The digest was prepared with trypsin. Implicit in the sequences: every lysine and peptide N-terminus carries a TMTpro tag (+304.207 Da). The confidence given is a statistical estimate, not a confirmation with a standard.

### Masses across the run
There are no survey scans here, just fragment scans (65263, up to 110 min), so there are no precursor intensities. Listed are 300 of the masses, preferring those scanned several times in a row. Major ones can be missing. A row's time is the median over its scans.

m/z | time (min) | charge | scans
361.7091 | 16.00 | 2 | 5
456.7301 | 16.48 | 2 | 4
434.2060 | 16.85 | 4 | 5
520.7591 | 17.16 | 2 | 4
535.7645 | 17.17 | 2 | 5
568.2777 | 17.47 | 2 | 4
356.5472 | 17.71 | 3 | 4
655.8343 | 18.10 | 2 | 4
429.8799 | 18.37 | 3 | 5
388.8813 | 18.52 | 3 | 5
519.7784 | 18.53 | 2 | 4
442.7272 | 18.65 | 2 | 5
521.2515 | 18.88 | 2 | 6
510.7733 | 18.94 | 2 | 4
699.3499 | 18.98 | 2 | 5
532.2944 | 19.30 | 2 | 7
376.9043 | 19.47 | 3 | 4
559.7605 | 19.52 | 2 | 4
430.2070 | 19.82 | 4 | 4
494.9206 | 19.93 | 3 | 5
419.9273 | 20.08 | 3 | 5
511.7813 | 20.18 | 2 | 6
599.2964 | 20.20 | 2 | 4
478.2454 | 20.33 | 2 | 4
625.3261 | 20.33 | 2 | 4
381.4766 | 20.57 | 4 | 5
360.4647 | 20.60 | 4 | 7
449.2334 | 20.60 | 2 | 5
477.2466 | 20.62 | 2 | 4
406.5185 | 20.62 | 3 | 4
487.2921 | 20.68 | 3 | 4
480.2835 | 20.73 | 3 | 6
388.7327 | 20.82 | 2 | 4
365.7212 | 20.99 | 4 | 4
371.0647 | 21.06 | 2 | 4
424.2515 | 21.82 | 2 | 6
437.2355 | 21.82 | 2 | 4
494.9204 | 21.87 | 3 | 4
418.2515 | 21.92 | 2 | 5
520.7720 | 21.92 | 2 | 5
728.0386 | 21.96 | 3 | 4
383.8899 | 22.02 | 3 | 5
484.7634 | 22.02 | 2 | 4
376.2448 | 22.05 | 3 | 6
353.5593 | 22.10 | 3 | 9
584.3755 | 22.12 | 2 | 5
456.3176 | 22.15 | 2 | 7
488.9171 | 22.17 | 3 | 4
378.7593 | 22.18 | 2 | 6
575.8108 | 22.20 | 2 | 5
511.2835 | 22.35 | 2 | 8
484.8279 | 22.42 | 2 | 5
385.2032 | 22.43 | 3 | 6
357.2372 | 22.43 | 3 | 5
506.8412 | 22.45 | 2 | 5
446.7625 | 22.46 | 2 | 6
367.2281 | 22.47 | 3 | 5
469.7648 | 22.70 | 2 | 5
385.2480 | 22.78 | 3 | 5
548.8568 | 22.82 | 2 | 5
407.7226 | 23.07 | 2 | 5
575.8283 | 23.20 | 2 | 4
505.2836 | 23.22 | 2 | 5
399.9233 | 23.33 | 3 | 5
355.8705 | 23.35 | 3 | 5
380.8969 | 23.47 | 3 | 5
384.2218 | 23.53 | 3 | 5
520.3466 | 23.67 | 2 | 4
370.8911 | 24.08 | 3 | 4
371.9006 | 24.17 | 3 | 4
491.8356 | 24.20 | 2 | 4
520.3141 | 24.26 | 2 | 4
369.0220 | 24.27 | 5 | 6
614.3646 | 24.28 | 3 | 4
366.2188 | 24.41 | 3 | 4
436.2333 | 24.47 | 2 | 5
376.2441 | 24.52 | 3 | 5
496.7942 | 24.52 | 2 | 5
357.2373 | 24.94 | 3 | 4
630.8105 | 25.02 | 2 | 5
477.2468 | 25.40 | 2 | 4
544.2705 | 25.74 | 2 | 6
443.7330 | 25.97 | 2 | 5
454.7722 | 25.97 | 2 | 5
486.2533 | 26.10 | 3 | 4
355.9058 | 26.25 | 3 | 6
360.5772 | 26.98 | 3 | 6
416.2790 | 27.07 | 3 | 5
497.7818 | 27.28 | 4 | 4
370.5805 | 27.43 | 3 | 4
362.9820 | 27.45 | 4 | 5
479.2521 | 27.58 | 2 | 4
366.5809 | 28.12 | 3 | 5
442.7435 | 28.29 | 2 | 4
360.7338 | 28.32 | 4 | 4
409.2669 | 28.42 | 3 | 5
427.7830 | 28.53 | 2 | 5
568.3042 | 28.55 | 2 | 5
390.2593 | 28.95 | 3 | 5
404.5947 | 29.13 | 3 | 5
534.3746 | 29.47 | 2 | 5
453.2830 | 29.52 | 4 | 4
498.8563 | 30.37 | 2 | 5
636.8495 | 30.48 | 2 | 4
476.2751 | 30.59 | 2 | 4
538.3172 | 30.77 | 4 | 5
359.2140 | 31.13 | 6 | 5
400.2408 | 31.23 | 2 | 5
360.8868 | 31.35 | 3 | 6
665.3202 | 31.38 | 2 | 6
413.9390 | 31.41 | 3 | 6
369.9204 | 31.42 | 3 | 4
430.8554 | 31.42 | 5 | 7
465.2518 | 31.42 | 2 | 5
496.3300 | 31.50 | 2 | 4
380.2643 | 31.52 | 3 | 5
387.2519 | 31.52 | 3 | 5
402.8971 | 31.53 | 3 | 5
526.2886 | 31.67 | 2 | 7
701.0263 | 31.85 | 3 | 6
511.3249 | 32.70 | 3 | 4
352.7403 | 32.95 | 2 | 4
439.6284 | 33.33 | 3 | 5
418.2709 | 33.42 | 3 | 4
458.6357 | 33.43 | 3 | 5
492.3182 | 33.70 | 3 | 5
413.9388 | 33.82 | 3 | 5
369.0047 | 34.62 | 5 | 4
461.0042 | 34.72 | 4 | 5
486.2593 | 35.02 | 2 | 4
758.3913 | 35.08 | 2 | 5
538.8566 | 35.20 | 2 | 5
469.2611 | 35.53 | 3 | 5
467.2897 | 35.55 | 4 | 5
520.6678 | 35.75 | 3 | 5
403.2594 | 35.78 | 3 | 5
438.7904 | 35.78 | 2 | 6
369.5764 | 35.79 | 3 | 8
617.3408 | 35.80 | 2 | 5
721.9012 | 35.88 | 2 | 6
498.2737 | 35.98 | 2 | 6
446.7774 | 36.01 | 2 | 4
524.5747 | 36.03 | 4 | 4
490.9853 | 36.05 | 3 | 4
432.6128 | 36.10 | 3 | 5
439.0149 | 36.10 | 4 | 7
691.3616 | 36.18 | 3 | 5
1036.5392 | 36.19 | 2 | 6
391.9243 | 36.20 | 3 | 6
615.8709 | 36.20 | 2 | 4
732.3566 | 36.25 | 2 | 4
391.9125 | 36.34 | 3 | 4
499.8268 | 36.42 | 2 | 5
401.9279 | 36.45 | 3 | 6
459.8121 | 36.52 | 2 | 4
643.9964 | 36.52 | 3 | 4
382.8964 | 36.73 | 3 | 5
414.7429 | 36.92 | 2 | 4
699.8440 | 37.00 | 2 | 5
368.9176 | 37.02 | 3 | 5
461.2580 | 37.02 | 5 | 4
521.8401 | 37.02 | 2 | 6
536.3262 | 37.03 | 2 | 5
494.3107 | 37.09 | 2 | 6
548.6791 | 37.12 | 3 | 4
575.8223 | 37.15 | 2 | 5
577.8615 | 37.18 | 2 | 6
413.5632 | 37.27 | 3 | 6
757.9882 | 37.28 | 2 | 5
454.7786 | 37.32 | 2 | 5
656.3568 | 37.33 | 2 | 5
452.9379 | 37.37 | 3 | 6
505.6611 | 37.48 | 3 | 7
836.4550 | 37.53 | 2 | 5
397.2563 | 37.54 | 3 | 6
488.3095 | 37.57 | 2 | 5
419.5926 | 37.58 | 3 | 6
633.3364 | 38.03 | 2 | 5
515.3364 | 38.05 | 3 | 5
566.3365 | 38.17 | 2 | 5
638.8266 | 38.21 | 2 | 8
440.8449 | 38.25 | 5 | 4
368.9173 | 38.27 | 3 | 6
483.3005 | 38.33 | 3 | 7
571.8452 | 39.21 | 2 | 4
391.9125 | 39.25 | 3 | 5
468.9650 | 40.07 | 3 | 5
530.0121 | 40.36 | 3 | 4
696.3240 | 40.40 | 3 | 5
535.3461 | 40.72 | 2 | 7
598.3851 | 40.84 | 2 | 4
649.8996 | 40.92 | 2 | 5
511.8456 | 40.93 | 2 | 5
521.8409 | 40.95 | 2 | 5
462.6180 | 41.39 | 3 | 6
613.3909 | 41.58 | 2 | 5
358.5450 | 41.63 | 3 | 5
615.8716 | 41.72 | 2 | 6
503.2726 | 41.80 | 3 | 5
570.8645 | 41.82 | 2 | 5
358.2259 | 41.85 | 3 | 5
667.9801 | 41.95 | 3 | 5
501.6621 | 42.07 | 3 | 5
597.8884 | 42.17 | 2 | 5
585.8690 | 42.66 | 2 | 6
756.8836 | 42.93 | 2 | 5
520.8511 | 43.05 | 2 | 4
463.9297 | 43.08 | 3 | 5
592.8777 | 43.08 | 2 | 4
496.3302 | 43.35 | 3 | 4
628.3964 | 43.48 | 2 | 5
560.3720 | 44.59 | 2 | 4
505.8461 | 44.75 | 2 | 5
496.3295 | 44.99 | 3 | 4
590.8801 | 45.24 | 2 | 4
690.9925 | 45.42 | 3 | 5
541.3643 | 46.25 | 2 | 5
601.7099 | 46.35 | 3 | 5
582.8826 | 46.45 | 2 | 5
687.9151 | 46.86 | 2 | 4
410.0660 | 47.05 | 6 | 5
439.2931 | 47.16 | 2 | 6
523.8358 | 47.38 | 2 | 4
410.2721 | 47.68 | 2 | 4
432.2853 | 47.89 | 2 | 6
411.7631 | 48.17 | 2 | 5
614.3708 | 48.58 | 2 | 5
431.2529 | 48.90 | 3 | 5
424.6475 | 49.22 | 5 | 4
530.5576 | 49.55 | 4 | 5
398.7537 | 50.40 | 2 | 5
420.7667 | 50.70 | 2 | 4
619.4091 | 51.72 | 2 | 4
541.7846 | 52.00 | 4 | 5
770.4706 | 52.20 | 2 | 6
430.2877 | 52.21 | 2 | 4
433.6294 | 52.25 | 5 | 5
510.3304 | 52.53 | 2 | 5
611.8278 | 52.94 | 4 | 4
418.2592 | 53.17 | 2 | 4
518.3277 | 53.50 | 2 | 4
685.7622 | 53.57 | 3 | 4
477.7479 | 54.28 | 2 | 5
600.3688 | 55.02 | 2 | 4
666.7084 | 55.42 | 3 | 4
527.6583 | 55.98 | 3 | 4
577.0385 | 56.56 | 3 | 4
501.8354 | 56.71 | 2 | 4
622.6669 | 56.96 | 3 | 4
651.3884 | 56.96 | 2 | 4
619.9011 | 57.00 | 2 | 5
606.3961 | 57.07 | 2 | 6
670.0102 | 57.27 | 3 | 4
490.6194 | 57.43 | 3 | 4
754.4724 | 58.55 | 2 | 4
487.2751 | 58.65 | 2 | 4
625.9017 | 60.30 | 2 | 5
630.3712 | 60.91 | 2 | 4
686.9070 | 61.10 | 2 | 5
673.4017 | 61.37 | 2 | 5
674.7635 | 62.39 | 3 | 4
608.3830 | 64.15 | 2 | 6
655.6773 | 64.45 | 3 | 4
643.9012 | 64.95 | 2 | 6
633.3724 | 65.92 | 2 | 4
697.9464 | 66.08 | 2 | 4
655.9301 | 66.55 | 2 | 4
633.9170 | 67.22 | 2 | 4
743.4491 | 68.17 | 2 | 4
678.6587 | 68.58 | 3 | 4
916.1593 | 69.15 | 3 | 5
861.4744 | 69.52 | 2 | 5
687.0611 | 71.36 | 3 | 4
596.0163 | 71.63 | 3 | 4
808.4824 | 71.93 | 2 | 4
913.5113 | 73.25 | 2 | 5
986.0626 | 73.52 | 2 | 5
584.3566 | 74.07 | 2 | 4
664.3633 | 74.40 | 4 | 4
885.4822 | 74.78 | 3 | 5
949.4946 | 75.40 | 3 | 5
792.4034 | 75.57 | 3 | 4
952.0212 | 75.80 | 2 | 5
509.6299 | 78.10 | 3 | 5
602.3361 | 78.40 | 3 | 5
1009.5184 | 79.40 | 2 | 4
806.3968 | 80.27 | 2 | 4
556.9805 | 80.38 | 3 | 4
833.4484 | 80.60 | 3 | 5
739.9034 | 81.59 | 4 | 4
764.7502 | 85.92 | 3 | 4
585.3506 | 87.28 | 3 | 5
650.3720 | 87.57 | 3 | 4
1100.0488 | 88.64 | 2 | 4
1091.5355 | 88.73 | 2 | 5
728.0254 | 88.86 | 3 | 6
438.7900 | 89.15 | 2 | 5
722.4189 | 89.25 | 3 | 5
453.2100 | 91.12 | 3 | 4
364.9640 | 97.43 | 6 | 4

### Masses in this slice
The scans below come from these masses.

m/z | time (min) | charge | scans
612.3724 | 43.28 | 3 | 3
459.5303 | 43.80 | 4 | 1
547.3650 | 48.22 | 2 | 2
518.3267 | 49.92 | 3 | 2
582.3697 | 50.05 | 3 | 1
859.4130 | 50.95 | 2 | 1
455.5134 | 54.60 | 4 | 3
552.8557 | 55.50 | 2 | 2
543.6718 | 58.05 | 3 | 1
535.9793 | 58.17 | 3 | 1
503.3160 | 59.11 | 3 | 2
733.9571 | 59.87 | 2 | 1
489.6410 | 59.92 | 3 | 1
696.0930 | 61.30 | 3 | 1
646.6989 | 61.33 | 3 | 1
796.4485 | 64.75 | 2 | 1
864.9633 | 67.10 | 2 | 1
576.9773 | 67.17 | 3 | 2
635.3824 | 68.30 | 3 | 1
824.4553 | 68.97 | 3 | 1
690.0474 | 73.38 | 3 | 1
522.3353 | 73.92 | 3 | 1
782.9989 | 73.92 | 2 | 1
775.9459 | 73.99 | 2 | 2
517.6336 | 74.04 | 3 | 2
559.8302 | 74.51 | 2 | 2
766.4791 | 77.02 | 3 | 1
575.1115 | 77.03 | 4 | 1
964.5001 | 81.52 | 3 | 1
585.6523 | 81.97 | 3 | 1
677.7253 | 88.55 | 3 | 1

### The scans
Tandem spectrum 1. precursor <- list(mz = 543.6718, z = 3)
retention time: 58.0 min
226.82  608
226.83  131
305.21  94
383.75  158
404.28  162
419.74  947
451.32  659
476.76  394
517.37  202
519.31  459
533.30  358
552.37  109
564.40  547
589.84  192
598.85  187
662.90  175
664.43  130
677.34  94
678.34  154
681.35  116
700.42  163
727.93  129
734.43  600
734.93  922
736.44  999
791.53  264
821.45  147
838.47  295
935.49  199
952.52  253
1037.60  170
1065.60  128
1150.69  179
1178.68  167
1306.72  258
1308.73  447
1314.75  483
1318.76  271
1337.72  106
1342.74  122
Labelled peaks: 305.21 tag ion, 419.74 b4(2+), 451.32 y1, 476.76 b5(2+), 533.30 b6(2+), 564.40 y2, 589.84 b7(2+), 791.53 y4, 821.45 b4-17, 838.47 b4, 935.49 b5-17, 952.52 b5, 1037.60 a6, 1065.60 b6, 1150.69 a7, 1178.68 b7
Candidates:
1) RVYDNILK (prob. 95%)

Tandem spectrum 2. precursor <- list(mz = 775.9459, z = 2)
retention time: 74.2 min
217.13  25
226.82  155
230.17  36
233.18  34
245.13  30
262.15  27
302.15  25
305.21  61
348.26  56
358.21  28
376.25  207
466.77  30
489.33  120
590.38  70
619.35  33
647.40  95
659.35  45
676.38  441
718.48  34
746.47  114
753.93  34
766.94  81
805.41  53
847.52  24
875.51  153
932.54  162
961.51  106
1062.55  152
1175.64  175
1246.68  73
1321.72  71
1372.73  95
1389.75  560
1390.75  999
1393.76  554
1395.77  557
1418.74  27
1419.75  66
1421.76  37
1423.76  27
Labelled peaks: 245.13 y2-17, 262.15 y2, 302.15 internal GPF, 305.21 tag ion, 348.26 a1, 358.21 y3-17, 376.25 b1, 489.33 b2, 590.38 b3, 619.35 y5, 647.40 b4, 659.35 y6-17, 676.38 y6, 718.48 a5, 746.47 b5, 766.94 precursor-18(2+), 805.41 y7, 847.52 a6, 875.51 b6, 932.54 b7, 961.51 y9, 1062.55 y10, 1175.64 y11
Candidates:
1) ALTGVEGPFLSR (prob. 99%)

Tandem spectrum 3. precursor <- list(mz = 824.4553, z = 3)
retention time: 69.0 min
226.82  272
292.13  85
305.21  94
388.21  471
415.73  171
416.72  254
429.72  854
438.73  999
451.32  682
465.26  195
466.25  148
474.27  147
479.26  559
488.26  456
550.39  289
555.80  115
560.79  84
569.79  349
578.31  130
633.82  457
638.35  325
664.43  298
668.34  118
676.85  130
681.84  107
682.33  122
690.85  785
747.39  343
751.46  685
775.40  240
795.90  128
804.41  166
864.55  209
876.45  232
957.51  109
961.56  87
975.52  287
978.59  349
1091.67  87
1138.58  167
Labelled peaks: 292.13 internal YQ, 305.21 tag ion, 388.21 b4(2+), 429.72 b5-18(2+), 438.73 b5(2+), 451.32 y1, 479.26 b6-18(2+), 488.26 b6(2+), 550.39 y2, 560.79 b7-18(2+), 569.79 b7(2+), 633.82 b8(2+), 638.35 b3, 664.43 y3, 681.84 b9-18(2+), 682.33 b9-17(2+), 690.85 b9(2+), 747.39 b10(2+), 751.46 y4, 775.40 b4, 795.90 b11-17(2+), 804.41 b11(2+), 864.55 y5, 876.45 b5, 957.51 b6-18, 961.56 y6-17, 975.52 b6, 978.59 y6, 1091.67 y7, 1138.58 b7
Candidates:
1) FGEHTVYQNINLSNVK (prob. 99%)

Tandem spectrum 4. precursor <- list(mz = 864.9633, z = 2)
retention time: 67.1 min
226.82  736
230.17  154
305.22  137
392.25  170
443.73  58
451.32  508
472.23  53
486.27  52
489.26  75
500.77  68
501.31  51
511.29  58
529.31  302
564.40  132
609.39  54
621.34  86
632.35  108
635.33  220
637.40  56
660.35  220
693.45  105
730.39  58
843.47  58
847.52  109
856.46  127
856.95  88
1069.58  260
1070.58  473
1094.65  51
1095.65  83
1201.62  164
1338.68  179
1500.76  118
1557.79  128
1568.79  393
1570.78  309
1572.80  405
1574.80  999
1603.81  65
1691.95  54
Labelled peaks: 305.22 tag ion, 392.25 b1, 443.73 b5(2+), 472.23 y3-17, 489.26 y3, 501.31 a2, 511.29 b2-18, 529.31 b2, 632.35 a3, 660.35 b3, 730.39 y5, 1069.58 y8
Candidates:
1) SHMPEILQWQR (prob. 99%)

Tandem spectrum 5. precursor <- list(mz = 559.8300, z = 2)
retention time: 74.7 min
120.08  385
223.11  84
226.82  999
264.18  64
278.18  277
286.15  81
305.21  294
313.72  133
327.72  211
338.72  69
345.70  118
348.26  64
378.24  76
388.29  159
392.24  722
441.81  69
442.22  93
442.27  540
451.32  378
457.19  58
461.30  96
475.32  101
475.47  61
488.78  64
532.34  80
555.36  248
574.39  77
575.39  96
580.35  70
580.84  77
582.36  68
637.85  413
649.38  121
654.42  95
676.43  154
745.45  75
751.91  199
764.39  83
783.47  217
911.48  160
Labelled peaks: 120.08 imm. F, 223.11 y2, 305.21 tag ion, 392.24 b4(2+), 442.27 b1, 555.36 b2, 654.42 b3, 783.47 b4
Candidates:
1) HLVEIFG (prob. 90%)

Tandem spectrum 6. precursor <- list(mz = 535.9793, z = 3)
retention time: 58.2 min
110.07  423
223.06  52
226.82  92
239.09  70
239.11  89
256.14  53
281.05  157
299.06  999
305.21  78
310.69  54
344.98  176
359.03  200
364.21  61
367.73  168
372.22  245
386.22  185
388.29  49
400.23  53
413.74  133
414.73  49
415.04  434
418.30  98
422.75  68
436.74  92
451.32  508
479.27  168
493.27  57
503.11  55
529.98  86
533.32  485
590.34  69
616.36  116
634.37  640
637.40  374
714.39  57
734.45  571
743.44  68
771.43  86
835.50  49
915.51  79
Labelled peaks: 110.07 imm. H, 239.11 internal TH, 305.21 tag ion, 310.69 y2-17(2+), 367.73 y3(2+), 386.22 b4(2+), 418.30 b1, 436.74 b5(2+), 451.32 y1, 529.98 precursor-18(3+), 533.32 b2, 616.36 b3-18, 634.37 b3, 637.40 y2, 734.45 y3, 743.44 a4, 771.43 b4, 835.50 y4
Candidates:
1) IDTHTPWK (prob. 99%)

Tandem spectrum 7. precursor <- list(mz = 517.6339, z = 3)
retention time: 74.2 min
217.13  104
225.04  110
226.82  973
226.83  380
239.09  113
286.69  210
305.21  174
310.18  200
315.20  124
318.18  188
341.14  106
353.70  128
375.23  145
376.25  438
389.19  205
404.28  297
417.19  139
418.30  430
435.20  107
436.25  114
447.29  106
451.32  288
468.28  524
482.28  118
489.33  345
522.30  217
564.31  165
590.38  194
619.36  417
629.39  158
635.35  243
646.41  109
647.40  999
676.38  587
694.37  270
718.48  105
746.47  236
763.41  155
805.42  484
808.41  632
Same neutral mass as scan 2, at another charge and at about the same time. Recurring here: that scan's b1, b2, b3, b4, b5, y5, y6 and y7.
Labelled peaks: 305.21 tag ion, 310.18 y5(2+), 375.23 y3, 376.25 b1, 489.33 b2, 522.30 y4, 590.38 b3, 619.36 y5, 629.39 b4-18, 647.40 b4, 676.38 y6, 718.48 a5, 746.47 b5, 805.42 y7
Candidates:
1) ALTGVEGPFLSR (prob. 99%)

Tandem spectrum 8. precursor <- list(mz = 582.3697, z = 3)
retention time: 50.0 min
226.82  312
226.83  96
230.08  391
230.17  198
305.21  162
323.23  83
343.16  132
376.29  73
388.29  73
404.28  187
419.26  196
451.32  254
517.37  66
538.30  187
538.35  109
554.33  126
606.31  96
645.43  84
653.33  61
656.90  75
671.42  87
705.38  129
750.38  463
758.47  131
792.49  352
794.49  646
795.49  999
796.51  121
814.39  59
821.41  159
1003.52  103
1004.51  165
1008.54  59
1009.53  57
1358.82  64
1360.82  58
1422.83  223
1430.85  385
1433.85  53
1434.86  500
Labelled peaks: 305.21 tag ion, 376.29 a1, 404.28 b1, 451.32 y1, 517.37 b2, 538.35 y2, 671.42 y6(2+)
Candidates:
1) VLKEESK (prob. 90%)

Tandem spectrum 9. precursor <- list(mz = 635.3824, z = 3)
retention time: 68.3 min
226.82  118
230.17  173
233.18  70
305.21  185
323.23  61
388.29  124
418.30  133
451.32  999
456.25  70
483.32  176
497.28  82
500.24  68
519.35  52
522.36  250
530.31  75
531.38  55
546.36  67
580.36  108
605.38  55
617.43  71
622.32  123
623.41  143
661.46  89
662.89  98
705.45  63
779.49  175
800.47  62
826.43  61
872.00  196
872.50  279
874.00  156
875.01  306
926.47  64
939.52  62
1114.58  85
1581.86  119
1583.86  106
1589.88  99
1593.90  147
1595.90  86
Labelled peaks: 305.21 tag ion, 418.30 b1, 451.32 y1, 483.32 b3(2+), 580.36 y2, 605.38 b5(2+), 662.89 b6(2+), 826.43 y4, 939.52 y5
Candidates:
1) LKDIMDEK (prob. 99%)

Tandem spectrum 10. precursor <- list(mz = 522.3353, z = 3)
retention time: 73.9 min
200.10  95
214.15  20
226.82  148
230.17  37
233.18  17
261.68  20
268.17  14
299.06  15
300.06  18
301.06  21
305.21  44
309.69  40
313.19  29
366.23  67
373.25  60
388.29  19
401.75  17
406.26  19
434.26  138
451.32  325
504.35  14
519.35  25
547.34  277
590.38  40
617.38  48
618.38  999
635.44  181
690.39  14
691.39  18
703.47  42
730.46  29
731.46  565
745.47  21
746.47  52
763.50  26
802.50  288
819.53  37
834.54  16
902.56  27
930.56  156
Labelled peaks: 200.10 internal AQ, 261.68 y2(2+), 305.21 tag ion, 313.19 internal LAQ, 406.26 a1, 434.26 b1, 451.32 y1, 504.35 y2-18, 519.35 a2, 547.34 b2, 590.38 a3, 618.38 b3, 635.44 y3, 703.47 a4, 731.46 b4, 746.47 y4-17, 763.50 y4, 802.50 b5, 834.54 y5, 902.56 a6, 930.56 b6
Candidates:
1) ELALAQIAK (prob. 99%)

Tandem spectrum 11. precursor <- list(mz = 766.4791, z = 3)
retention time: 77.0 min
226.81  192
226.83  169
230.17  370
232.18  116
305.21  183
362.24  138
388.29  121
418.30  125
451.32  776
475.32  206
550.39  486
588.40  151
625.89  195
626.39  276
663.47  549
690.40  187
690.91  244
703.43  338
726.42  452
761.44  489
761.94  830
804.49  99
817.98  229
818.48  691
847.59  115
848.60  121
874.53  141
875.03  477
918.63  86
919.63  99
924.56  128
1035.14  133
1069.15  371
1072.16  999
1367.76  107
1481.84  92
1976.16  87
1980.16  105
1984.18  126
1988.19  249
Labelled peaks: 305.21 tag ion, 362.24 b1, 451.32 y1, 475.32 b2, 550.39 y2, 588.40 b3, 625.89 b6(2+), 626.39 b6(2+) M+1, 663.47 y3, 690.40 b7(2+), 690.91 b7(2+) M+1, 703.43 b4, 761.44 b9(2+), 761.94 b9(2+) M+1, 817.98 b10(2+), 847.59 y5, 848.60 y5 M+1, 874.53 b11(2+), 918.63 y6, 919.63 y6 M+1
Candidates:
1) GLIDKDEAAILVK (prob. 99%)

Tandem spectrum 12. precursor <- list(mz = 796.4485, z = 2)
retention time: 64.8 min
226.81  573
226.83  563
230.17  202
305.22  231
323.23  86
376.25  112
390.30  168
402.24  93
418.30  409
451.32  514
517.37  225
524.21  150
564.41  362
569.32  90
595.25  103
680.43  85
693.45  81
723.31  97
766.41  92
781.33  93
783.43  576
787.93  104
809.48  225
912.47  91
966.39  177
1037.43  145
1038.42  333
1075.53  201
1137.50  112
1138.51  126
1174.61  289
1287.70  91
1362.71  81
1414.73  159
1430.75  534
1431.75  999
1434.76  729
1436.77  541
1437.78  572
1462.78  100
Labelled peaks: 305.22 tag ion, 390.30 a1, 402.24 y4, 418.30 b1, 517.37 b2, 680.43 b3, 766.41 y7-17, 783.43 y7, 787.93 precursor-17(2+), 809.48 b4, 912.47 y8, 1075.53 y9, 1174.61 y10
Candidates:
1) LVYEPFHAGVR (prob. 99%)

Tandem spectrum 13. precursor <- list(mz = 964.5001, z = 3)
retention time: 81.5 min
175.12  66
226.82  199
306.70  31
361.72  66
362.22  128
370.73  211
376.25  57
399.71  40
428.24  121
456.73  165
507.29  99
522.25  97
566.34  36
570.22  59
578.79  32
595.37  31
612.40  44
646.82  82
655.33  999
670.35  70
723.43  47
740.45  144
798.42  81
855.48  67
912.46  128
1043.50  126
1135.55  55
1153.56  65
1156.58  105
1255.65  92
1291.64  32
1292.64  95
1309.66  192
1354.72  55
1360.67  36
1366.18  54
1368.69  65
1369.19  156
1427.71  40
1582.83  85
Labelled peaks: 175.12 y1, 306.70 y5(2+), 362.22 y6-17(2+), 370.73 y6(2+), 376.25 b1, 428.24 y7(2+), 507.29 b2, 570.22 internal PNQDD, 595.37 y5-17, 612.40 y5, 646.82 y11-17(2+), 655.33 y11(2+), 670.35 b3, 723.43 y6-17, 740.45 y6, 798.42 b4, 855.48 y7, 912.46 b5, 1043.50 b6, 1156.58 b7, 1255.65 b8, 1291.64 y11-18, 1292.64 y11-17, 1309.66 y11, 1354.72 b9, 1582.83 b11
Candidates:
1) AMYQNMLVVIDPNQDDQPALRR (prob. 99%)

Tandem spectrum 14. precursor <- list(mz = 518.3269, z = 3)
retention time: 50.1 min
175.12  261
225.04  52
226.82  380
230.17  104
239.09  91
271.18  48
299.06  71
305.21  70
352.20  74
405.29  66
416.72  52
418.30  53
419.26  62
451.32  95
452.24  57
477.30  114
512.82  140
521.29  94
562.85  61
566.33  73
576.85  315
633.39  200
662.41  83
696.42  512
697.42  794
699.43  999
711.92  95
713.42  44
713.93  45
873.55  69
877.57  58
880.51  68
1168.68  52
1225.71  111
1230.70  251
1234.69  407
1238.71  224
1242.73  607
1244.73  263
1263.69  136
Labelled peaks: 175.12 y1, 271.18 y2-17, 305.21 tag ion, 477.30 b3(2+), 512.82 b4(2+), 521.29 b2, 576.85 b5(2+), 633.39 b6(2+)
Candidates:
1) TDKAQLLR (prob. 99%)

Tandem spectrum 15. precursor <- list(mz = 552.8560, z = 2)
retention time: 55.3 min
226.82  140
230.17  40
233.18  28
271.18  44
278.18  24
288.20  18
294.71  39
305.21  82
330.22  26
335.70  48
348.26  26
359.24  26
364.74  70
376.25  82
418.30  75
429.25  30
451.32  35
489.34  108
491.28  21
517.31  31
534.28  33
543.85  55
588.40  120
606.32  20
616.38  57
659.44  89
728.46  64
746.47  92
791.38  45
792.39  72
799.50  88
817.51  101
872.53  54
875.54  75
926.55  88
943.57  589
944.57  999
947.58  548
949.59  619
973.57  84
Labelled peaks: 271.18 y2-17, 288.20 y2, 305.21 tag ion, 348.26 a1, 359.24 y3, 376.25 b1, 429.25 y4-17, 489.34 b2, 517.31 y5, 543.85 precursor-18(2+), 588.40 b3, 616.38 y6, 659.44 b4, 728.46 b5-18, 746.47 b5, 799.50 b6-18, 817.51 b6
Candidates:
1) AIVASAIR (prob. 99%)

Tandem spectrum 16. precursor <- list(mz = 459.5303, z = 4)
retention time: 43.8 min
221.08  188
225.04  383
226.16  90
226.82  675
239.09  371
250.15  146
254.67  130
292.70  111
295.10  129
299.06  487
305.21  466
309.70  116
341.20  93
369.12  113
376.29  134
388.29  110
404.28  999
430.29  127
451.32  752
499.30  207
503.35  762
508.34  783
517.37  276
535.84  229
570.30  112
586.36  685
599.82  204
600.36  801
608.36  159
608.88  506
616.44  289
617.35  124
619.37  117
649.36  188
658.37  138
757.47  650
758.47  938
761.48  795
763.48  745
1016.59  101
Labelled peaks: 226.16 y1(2+), 254.67 y2(2+), 305.21 tag ion, 376.29 a1, 404.28 b1, 430.29 b5(2+), 451.32 y1, 503.35 b2, 508.34 y2, 535.84 b8(2+), 600.36 b9(2+), 617.35 y9(2+), 619.37 y3-17, 658.37 y10-17(2+)
Candidates:
1) VVVTRPGGEQGK (prob. 99%)

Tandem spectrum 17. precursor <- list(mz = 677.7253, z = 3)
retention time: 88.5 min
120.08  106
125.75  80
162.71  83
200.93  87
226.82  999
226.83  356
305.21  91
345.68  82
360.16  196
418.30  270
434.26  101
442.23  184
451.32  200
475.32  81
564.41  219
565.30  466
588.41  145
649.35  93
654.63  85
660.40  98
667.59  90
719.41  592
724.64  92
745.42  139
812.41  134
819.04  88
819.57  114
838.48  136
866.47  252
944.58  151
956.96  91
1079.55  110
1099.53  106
Labelled peaks: 305.21 tag ion, 451.32 y1, 564.41 y2, 649.35 b3, 812.41 b4, 819.57 y5, 1099.53 b7
Candidates:
1) TENYAESIAALLK (prob. 90%)

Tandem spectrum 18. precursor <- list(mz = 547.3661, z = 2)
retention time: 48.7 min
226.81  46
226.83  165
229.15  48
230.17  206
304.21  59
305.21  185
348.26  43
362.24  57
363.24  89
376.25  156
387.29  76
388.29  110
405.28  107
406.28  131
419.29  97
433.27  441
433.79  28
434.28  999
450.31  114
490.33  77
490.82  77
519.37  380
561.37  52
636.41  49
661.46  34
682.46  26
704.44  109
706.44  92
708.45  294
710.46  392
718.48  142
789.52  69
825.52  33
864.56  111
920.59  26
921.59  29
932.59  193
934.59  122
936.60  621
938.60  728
Labelled peaks: no assignments
Candidates: none found

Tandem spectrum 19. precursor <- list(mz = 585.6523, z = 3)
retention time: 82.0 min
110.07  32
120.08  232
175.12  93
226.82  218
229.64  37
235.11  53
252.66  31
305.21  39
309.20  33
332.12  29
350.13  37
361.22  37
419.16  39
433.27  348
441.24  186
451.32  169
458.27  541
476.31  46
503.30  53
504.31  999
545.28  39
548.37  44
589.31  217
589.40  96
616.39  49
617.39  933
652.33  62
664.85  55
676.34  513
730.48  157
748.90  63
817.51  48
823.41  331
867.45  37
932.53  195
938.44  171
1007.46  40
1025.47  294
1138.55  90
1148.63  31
Labelled peaks: 120.08 imm. F, 175.12 y1, 229.64 y4(2+), 235.11 internal FS, 305.21 tag ion, 332.12 internal SDF-18, 350.13 internal SDF, 361.22 y3, 433.27 b1, 441.24 y4-17, 458.27 y4, 476.31 a2, 504.31 b2, 589.31 y5, 589.40 a3, 617.39 b3, 676.34 y6, 730.48 b4, 817.51 b5, 823.41 y7, 932.53 b6, 938.44 y8, 1007.46 y9-18, 1025.47 y9, 1138.55 y10, 1148.63 b8-18
Candidates:
1) QALLSDFSMPSVR (prob. 99%)

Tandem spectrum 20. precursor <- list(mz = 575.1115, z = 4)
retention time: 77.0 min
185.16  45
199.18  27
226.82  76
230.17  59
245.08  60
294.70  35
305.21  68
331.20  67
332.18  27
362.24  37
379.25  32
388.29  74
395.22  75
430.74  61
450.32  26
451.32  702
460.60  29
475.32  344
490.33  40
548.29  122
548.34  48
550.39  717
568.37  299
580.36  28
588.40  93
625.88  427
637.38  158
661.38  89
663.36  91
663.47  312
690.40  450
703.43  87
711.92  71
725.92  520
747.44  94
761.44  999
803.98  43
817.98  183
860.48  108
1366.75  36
The same neutral mass as scan 11, at another charge and at about the same time. Recurring here: that scan's b4, b6(2+), b7(2+), b9(2+), b10(2+), y1, y2 and y3.
Labelled peaks: 245.08 internal DE, 305.21 tag ion, 362.24 b1, 451.32 y1, 475.32 b2, 548.34 internal DK, 550.39 y2, 568.37 b5(2+), 588.40 b3, 625.88 b6(2+), 663.36 internal DKD, 663.47 y3, 690.40 b7(2+), 703.43 b4, 725.92 b8(2+), 761.44 b9(2+), 817.98 b10(2+)
Candidates:
1) GLIDKDEAAILVK (prob. 99%)

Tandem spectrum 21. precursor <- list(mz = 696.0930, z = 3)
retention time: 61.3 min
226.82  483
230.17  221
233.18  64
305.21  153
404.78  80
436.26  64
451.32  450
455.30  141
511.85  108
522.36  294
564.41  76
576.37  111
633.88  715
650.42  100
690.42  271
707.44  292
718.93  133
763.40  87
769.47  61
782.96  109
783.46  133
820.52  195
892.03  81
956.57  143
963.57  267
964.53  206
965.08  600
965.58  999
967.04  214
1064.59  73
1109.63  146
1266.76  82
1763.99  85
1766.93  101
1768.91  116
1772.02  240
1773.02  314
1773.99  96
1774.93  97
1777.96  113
Labelled peaks: 305.21 tag ion, 404.78 b2(2+), 451.32 y1, 455.30 b3(2+), 511.85 b4(2+), 522.36 y2, 576.37 b5(2+), 633.88 b6(2+), 650.42 y3, 690.42 b7(2+), 707.44 y4, 718.93 b8(2+), 782.96 b9(2+), 783.46 b9(2+) M+1, 820.52 y5, 1064.59 y7, 1266.76 b6
Candidates:
1) KATLEDLGQAK (prob. 99%)

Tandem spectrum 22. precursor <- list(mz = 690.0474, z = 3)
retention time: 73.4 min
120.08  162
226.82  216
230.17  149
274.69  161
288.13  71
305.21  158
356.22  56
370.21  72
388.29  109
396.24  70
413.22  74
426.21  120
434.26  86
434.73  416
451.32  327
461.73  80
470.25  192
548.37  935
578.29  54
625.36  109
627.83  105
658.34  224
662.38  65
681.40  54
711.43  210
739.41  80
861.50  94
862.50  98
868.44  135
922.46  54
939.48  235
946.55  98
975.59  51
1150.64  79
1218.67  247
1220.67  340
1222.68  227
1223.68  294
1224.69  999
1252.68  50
Labelled peaks: 120.08 imm. F, 274.69 y2(2+), 305.21 tag ion, 356.22 y3(2+), 370.21 b3(2+), 426.21 b4-17(2+), 434.73 b4(2+), 451.32 y1, 461.73 b5-17(2+), 470.25 b5(2+), 548.37 y2, 578.29 b7-18(2+), 711.43 y3, 739.41 b3, 868.44 b4, 922.46 b5-17, 939.48 b5
Candidates:
1) RYN[Deamidated]EAFSAIYPK (prob. 85%)

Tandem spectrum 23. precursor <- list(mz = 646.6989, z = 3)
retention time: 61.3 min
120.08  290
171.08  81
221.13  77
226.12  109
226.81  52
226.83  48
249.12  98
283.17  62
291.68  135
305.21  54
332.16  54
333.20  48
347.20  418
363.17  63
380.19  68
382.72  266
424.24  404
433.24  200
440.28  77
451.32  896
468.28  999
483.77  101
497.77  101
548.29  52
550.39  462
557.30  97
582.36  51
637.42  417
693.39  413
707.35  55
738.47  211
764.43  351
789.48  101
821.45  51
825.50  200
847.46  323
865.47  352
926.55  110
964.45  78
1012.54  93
Labelled peaks: 120.08 imm. F, 221.13 internal TF-28, 226.12 internal PQ, 249.12 internal TF, 305.21 tag ion, 440.28 a1, 451.32 y1, 468.28 b1, 550.39 y2, 637.42 y3, 693.39 b3, 738.47 y4, 764.43 b4, 825.50 y5, 847.46 b5-18, 865.47 b5, 926.55 y6, 1012.54 b6
Candidates:
1) YPQATFTSTSVK (prob. 99%)

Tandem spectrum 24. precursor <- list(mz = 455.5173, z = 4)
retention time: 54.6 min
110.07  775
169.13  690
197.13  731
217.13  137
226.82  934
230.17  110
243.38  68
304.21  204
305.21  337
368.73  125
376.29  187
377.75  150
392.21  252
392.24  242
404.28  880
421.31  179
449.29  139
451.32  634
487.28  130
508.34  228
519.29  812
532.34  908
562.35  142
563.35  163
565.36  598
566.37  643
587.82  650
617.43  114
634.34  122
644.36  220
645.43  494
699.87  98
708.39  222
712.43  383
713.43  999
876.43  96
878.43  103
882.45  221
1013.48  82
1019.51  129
Labelled peaks: 110.07 imm. H, 304.21 y2(2+), 305.21 tag ion, 368.73 y3(2+), 376.29 a1, 392.21 y6(3+), 404.28 b1, 519.29 y5(2+), 532.34 b2, 562.35 internal EK, 587.82 y6(2+), 617.43 a3, 644.36 y7(2+), 645.43 b3, 699.87 y8-17(2+), 708.39 y8(2+)
Candidates:
1) VQLHWDEKR (prob. 99%)

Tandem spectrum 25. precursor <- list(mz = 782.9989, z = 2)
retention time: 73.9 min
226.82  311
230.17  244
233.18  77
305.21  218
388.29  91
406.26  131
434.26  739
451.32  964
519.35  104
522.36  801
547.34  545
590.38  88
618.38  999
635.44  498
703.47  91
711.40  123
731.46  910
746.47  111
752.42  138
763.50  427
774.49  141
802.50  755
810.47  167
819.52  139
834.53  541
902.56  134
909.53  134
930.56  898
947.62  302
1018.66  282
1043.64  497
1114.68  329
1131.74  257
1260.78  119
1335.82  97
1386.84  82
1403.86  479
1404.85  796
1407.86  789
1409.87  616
Same neutral mass as scan 10, at another charge and at about the same time. Recurring here: that scan's b3, b4, b5, b6, y1, y3, y4 and y5.
Labelled peaks: 305.21 tag ion, 406.26 a1, 434.26 b1, 451.32 y1, 519.35 a2, 522.36 y2, 547.34 b2, 590.38 a3, 618.38 b3, 635.44 y3, 703.47 a4, 731.46 b4, 746.47 y4-17, 763.50 y4, 774.49 precursor-17(2+), 802.50 b5, 834.53 y5, 902.56 a6, 930.56 b6, 947.62 y6, 1018.66 y7, 1043.64 b7, 1114.68 b8, 1131.74 y8
Candidates:
1) ELALAQIAK (prob. 99%)

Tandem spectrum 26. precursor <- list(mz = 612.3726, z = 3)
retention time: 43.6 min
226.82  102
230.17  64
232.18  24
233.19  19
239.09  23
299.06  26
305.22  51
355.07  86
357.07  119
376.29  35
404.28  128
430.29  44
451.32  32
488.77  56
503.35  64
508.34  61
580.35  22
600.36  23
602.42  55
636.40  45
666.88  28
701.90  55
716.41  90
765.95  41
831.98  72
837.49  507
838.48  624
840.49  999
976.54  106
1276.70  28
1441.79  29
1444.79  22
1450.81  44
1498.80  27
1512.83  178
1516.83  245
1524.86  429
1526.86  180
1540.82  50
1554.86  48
The same neutral mass as scan 16, at another charge and at about the same time. Recurring here: scan 16's b1, b2, b5(2+), b9(2+), y1 and y2.
Labelled peaks: 305.22 tag ion, 376.29 a1, 404.28 b1, 430.29 b5(2+), 451.32 y1, 488.77 y7(2+), 503.35 b2, 508.34 y2, 600.36 b9(2+), 602.42 b3, 636.40 y3, 666.88 y10(2+), 716.41 y11(2+), 976.54 y7
Candidates:
1) VVVTRPGGEQGK (prob. 99%)

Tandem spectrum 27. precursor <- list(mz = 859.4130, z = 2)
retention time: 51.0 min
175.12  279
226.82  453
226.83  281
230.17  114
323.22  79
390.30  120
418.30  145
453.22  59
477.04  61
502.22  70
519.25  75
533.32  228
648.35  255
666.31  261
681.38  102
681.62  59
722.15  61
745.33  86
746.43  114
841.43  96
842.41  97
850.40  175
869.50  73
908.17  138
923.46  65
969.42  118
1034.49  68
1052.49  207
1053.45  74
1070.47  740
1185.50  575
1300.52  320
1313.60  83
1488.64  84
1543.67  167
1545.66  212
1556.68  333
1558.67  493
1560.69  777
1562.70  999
Labelled peaks: 175.12 y1, 390.30 a1, 418.30 b1, 502.22 y4-17, 519.25 y4, 533.32 b2, 648.35 b3, 666.31 y5, 850.40 precursor-18(2+), 923.46 b6, 969.42 y8, 1034.49 b7-18, 1052.49 b7, 1053.45 y9-17, 1070.47 y9, 1185.50 y10, 1300.52 y11, 1313.60 b9, 1543.67 b11
Candidates:
1) LDDTSSEFNTQ[Deamidated]R (prob. 95%)

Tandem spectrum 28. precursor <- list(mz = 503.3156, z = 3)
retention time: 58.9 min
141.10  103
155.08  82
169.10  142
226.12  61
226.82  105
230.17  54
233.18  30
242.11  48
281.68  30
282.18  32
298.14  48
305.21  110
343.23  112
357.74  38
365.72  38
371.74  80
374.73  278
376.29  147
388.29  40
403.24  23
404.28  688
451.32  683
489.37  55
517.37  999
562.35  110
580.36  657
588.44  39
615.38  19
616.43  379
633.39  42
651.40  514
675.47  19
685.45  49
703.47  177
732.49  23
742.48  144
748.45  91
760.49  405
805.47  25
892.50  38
Labelled peaks: 141.10 internal PA-28, 155.08 internal GP, 169.10 internal PA, 226.12 internal GPA, 242.11 internal SGP, 281.68 y2-18(2+), 298.14 internal PAE, 305.21 tag ion, 365.72 y4-18(2+), 374.73 y4(2+), 376.29 a1, 403.24 y5(2+), 404.28 b1, 451.32 y1, 489.37 a2, 517.37 b2, 562.35 y2-18, 580.36 y2, 588.44 a3, 616.43 b3, 633.39 y3-18, 651.40 y3, 675.47 a4, 685.45 b4-18, 703.47 b4, 732.49 a5, 742.48 b5-18, 748.45 y4, 760.49 b5, 805.47 y5, 892.50 y6
Candidates:
1) VLVSGPAEK (prob. 99%)

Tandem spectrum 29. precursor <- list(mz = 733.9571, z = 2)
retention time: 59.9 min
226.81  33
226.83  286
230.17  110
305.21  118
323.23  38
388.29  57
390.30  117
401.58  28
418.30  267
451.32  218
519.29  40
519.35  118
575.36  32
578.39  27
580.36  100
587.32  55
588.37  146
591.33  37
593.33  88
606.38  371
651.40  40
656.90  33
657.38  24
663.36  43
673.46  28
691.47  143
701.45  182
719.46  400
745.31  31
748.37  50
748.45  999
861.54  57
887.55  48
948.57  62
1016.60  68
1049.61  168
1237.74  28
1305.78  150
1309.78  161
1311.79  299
Labelled peaks: 305.21 tag ion, 390.30 a1, 418.30 b1, 451.32 y1, 519.35 b2, 578.39 a3, 580.36 y2, 588.37 b3-18, 606.38 b3, 651.40 y3, 691.47 a4, 701.45 b4-18, 719.46 b4, 748.45 y4, 861.54 y5, 887.55 b6, 948.57 y6, 1016.60 b7, 1049.61 y7
Candidates:
1) ITSIPAEK (prob. 99%)

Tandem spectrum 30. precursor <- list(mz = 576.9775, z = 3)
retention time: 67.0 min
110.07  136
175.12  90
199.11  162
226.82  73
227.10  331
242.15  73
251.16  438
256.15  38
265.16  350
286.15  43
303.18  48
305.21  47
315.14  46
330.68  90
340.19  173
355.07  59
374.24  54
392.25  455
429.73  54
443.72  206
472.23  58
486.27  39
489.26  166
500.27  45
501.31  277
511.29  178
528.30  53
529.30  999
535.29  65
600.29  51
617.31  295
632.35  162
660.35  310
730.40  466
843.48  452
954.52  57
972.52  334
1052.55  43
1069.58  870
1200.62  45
Same neutral mass as scan 4, in a different charge state and at about the same time. Shared peaks include that scan's b1, b2, b3, b5(2+), y3, y5 and y8.
Labelled peaks: 110.07 imm. H, 175.12 y1, 199.11 internal PE-28, 227.10 internal PE, 242.15 internal LQ, 256.15 b2-18(2+), 265.16 b2(2+), 286.15 y2-17, 303.18 y2, 305.21 tag ion, 315.14 internal QW, 330.68 b3(2+), 340.19 internal PEI, 392.25 b1, 443.72 b5(2+), 472.23 y3-17, 489.26 y3, 500.27 b6(2+), 501.31 a2, 511.29 b2-18, 529.30 b2, 535.29 y8(2+), 600.29 y4-17, 617.31 y4, 632.35 a3, 660.35 b3, 730.40 y5, 843.48 y6, 954.52 y7-18, 972.52 y7, 1052.55 y8-17, 1069.58 y8, 1200.62 y9
Candidates:
1) SHMPEILQWQR (prob. 99%)

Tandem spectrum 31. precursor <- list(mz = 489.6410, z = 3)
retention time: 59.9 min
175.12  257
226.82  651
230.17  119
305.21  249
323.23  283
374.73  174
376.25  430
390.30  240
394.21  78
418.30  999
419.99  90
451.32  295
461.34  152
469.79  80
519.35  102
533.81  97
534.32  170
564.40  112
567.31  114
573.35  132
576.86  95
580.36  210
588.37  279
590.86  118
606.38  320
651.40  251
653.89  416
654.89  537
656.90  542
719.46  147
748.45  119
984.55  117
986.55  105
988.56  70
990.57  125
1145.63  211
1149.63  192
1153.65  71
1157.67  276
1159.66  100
The same neutral mass as scan 29, in a different charge state and at about the same time. Shared peaks include that scan's b1, b2, b3, b4, y1, y2, y3 and y4.
Labelled peaks: 305.21 tag ion, 374.73 y4(2+), 390.30 a1, 418.30 b1, 451.32 y1, 519.35 b2, 580.36 y2, 588.37 b3-18, 606.38 b3, 651.40 y3, 719.46 b4, 748.45 y4
Candidates:
1) ITSIPAEK (prob. 99%)

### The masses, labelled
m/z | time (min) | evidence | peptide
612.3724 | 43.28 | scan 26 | VVVTRPGGEQGK
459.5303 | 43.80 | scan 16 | VVVTRPGGEQGK
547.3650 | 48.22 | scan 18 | no label
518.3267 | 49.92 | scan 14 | TDKAQLLR
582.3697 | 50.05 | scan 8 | VLKEESK
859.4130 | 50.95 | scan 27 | LDDTSSEFNTQ[Deamidated]R
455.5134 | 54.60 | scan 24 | VQLHWDEKR
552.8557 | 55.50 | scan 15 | AIVASAIR
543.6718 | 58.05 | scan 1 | RVYDNILK
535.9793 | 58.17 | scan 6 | IDTHTPWK
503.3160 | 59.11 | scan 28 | VLVSGPAEK
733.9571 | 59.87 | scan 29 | ITSIPAEK
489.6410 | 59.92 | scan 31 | ITSIPAEK
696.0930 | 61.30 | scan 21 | KATLEDLGQAK
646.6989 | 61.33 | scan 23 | YPQATFTSTSVK
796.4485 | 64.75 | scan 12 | LVYEPFHAGVR
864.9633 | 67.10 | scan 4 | SHMPEILQWQR
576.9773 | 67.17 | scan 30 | SHMPEILQWQR
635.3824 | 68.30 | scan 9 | LKDIMDEK
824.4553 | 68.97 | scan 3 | FGEHTVYQNINLSNVK
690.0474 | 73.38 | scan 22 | RYN[Deamidated]EAFSAIYPK
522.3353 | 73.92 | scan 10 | ELALAQIAK
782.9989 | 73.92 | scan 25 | ELALAQIAK
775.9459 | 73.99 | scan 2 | ALTGVEGPFLSR
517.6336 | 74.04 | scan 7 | ALTGVEGPFLSR
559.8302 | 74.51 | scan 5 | HLVEIFG
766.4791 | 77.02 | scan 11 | GLIDKDEAAILVK
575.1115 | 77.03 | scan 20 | GLIDKDEAAILVK
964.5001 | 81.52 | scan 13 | AMYQNMLVVIDPNQDDQPALRR
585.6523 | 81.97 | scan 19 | QALLSDFSMPSVR
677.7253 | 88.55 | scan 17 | TENYAESIAALLK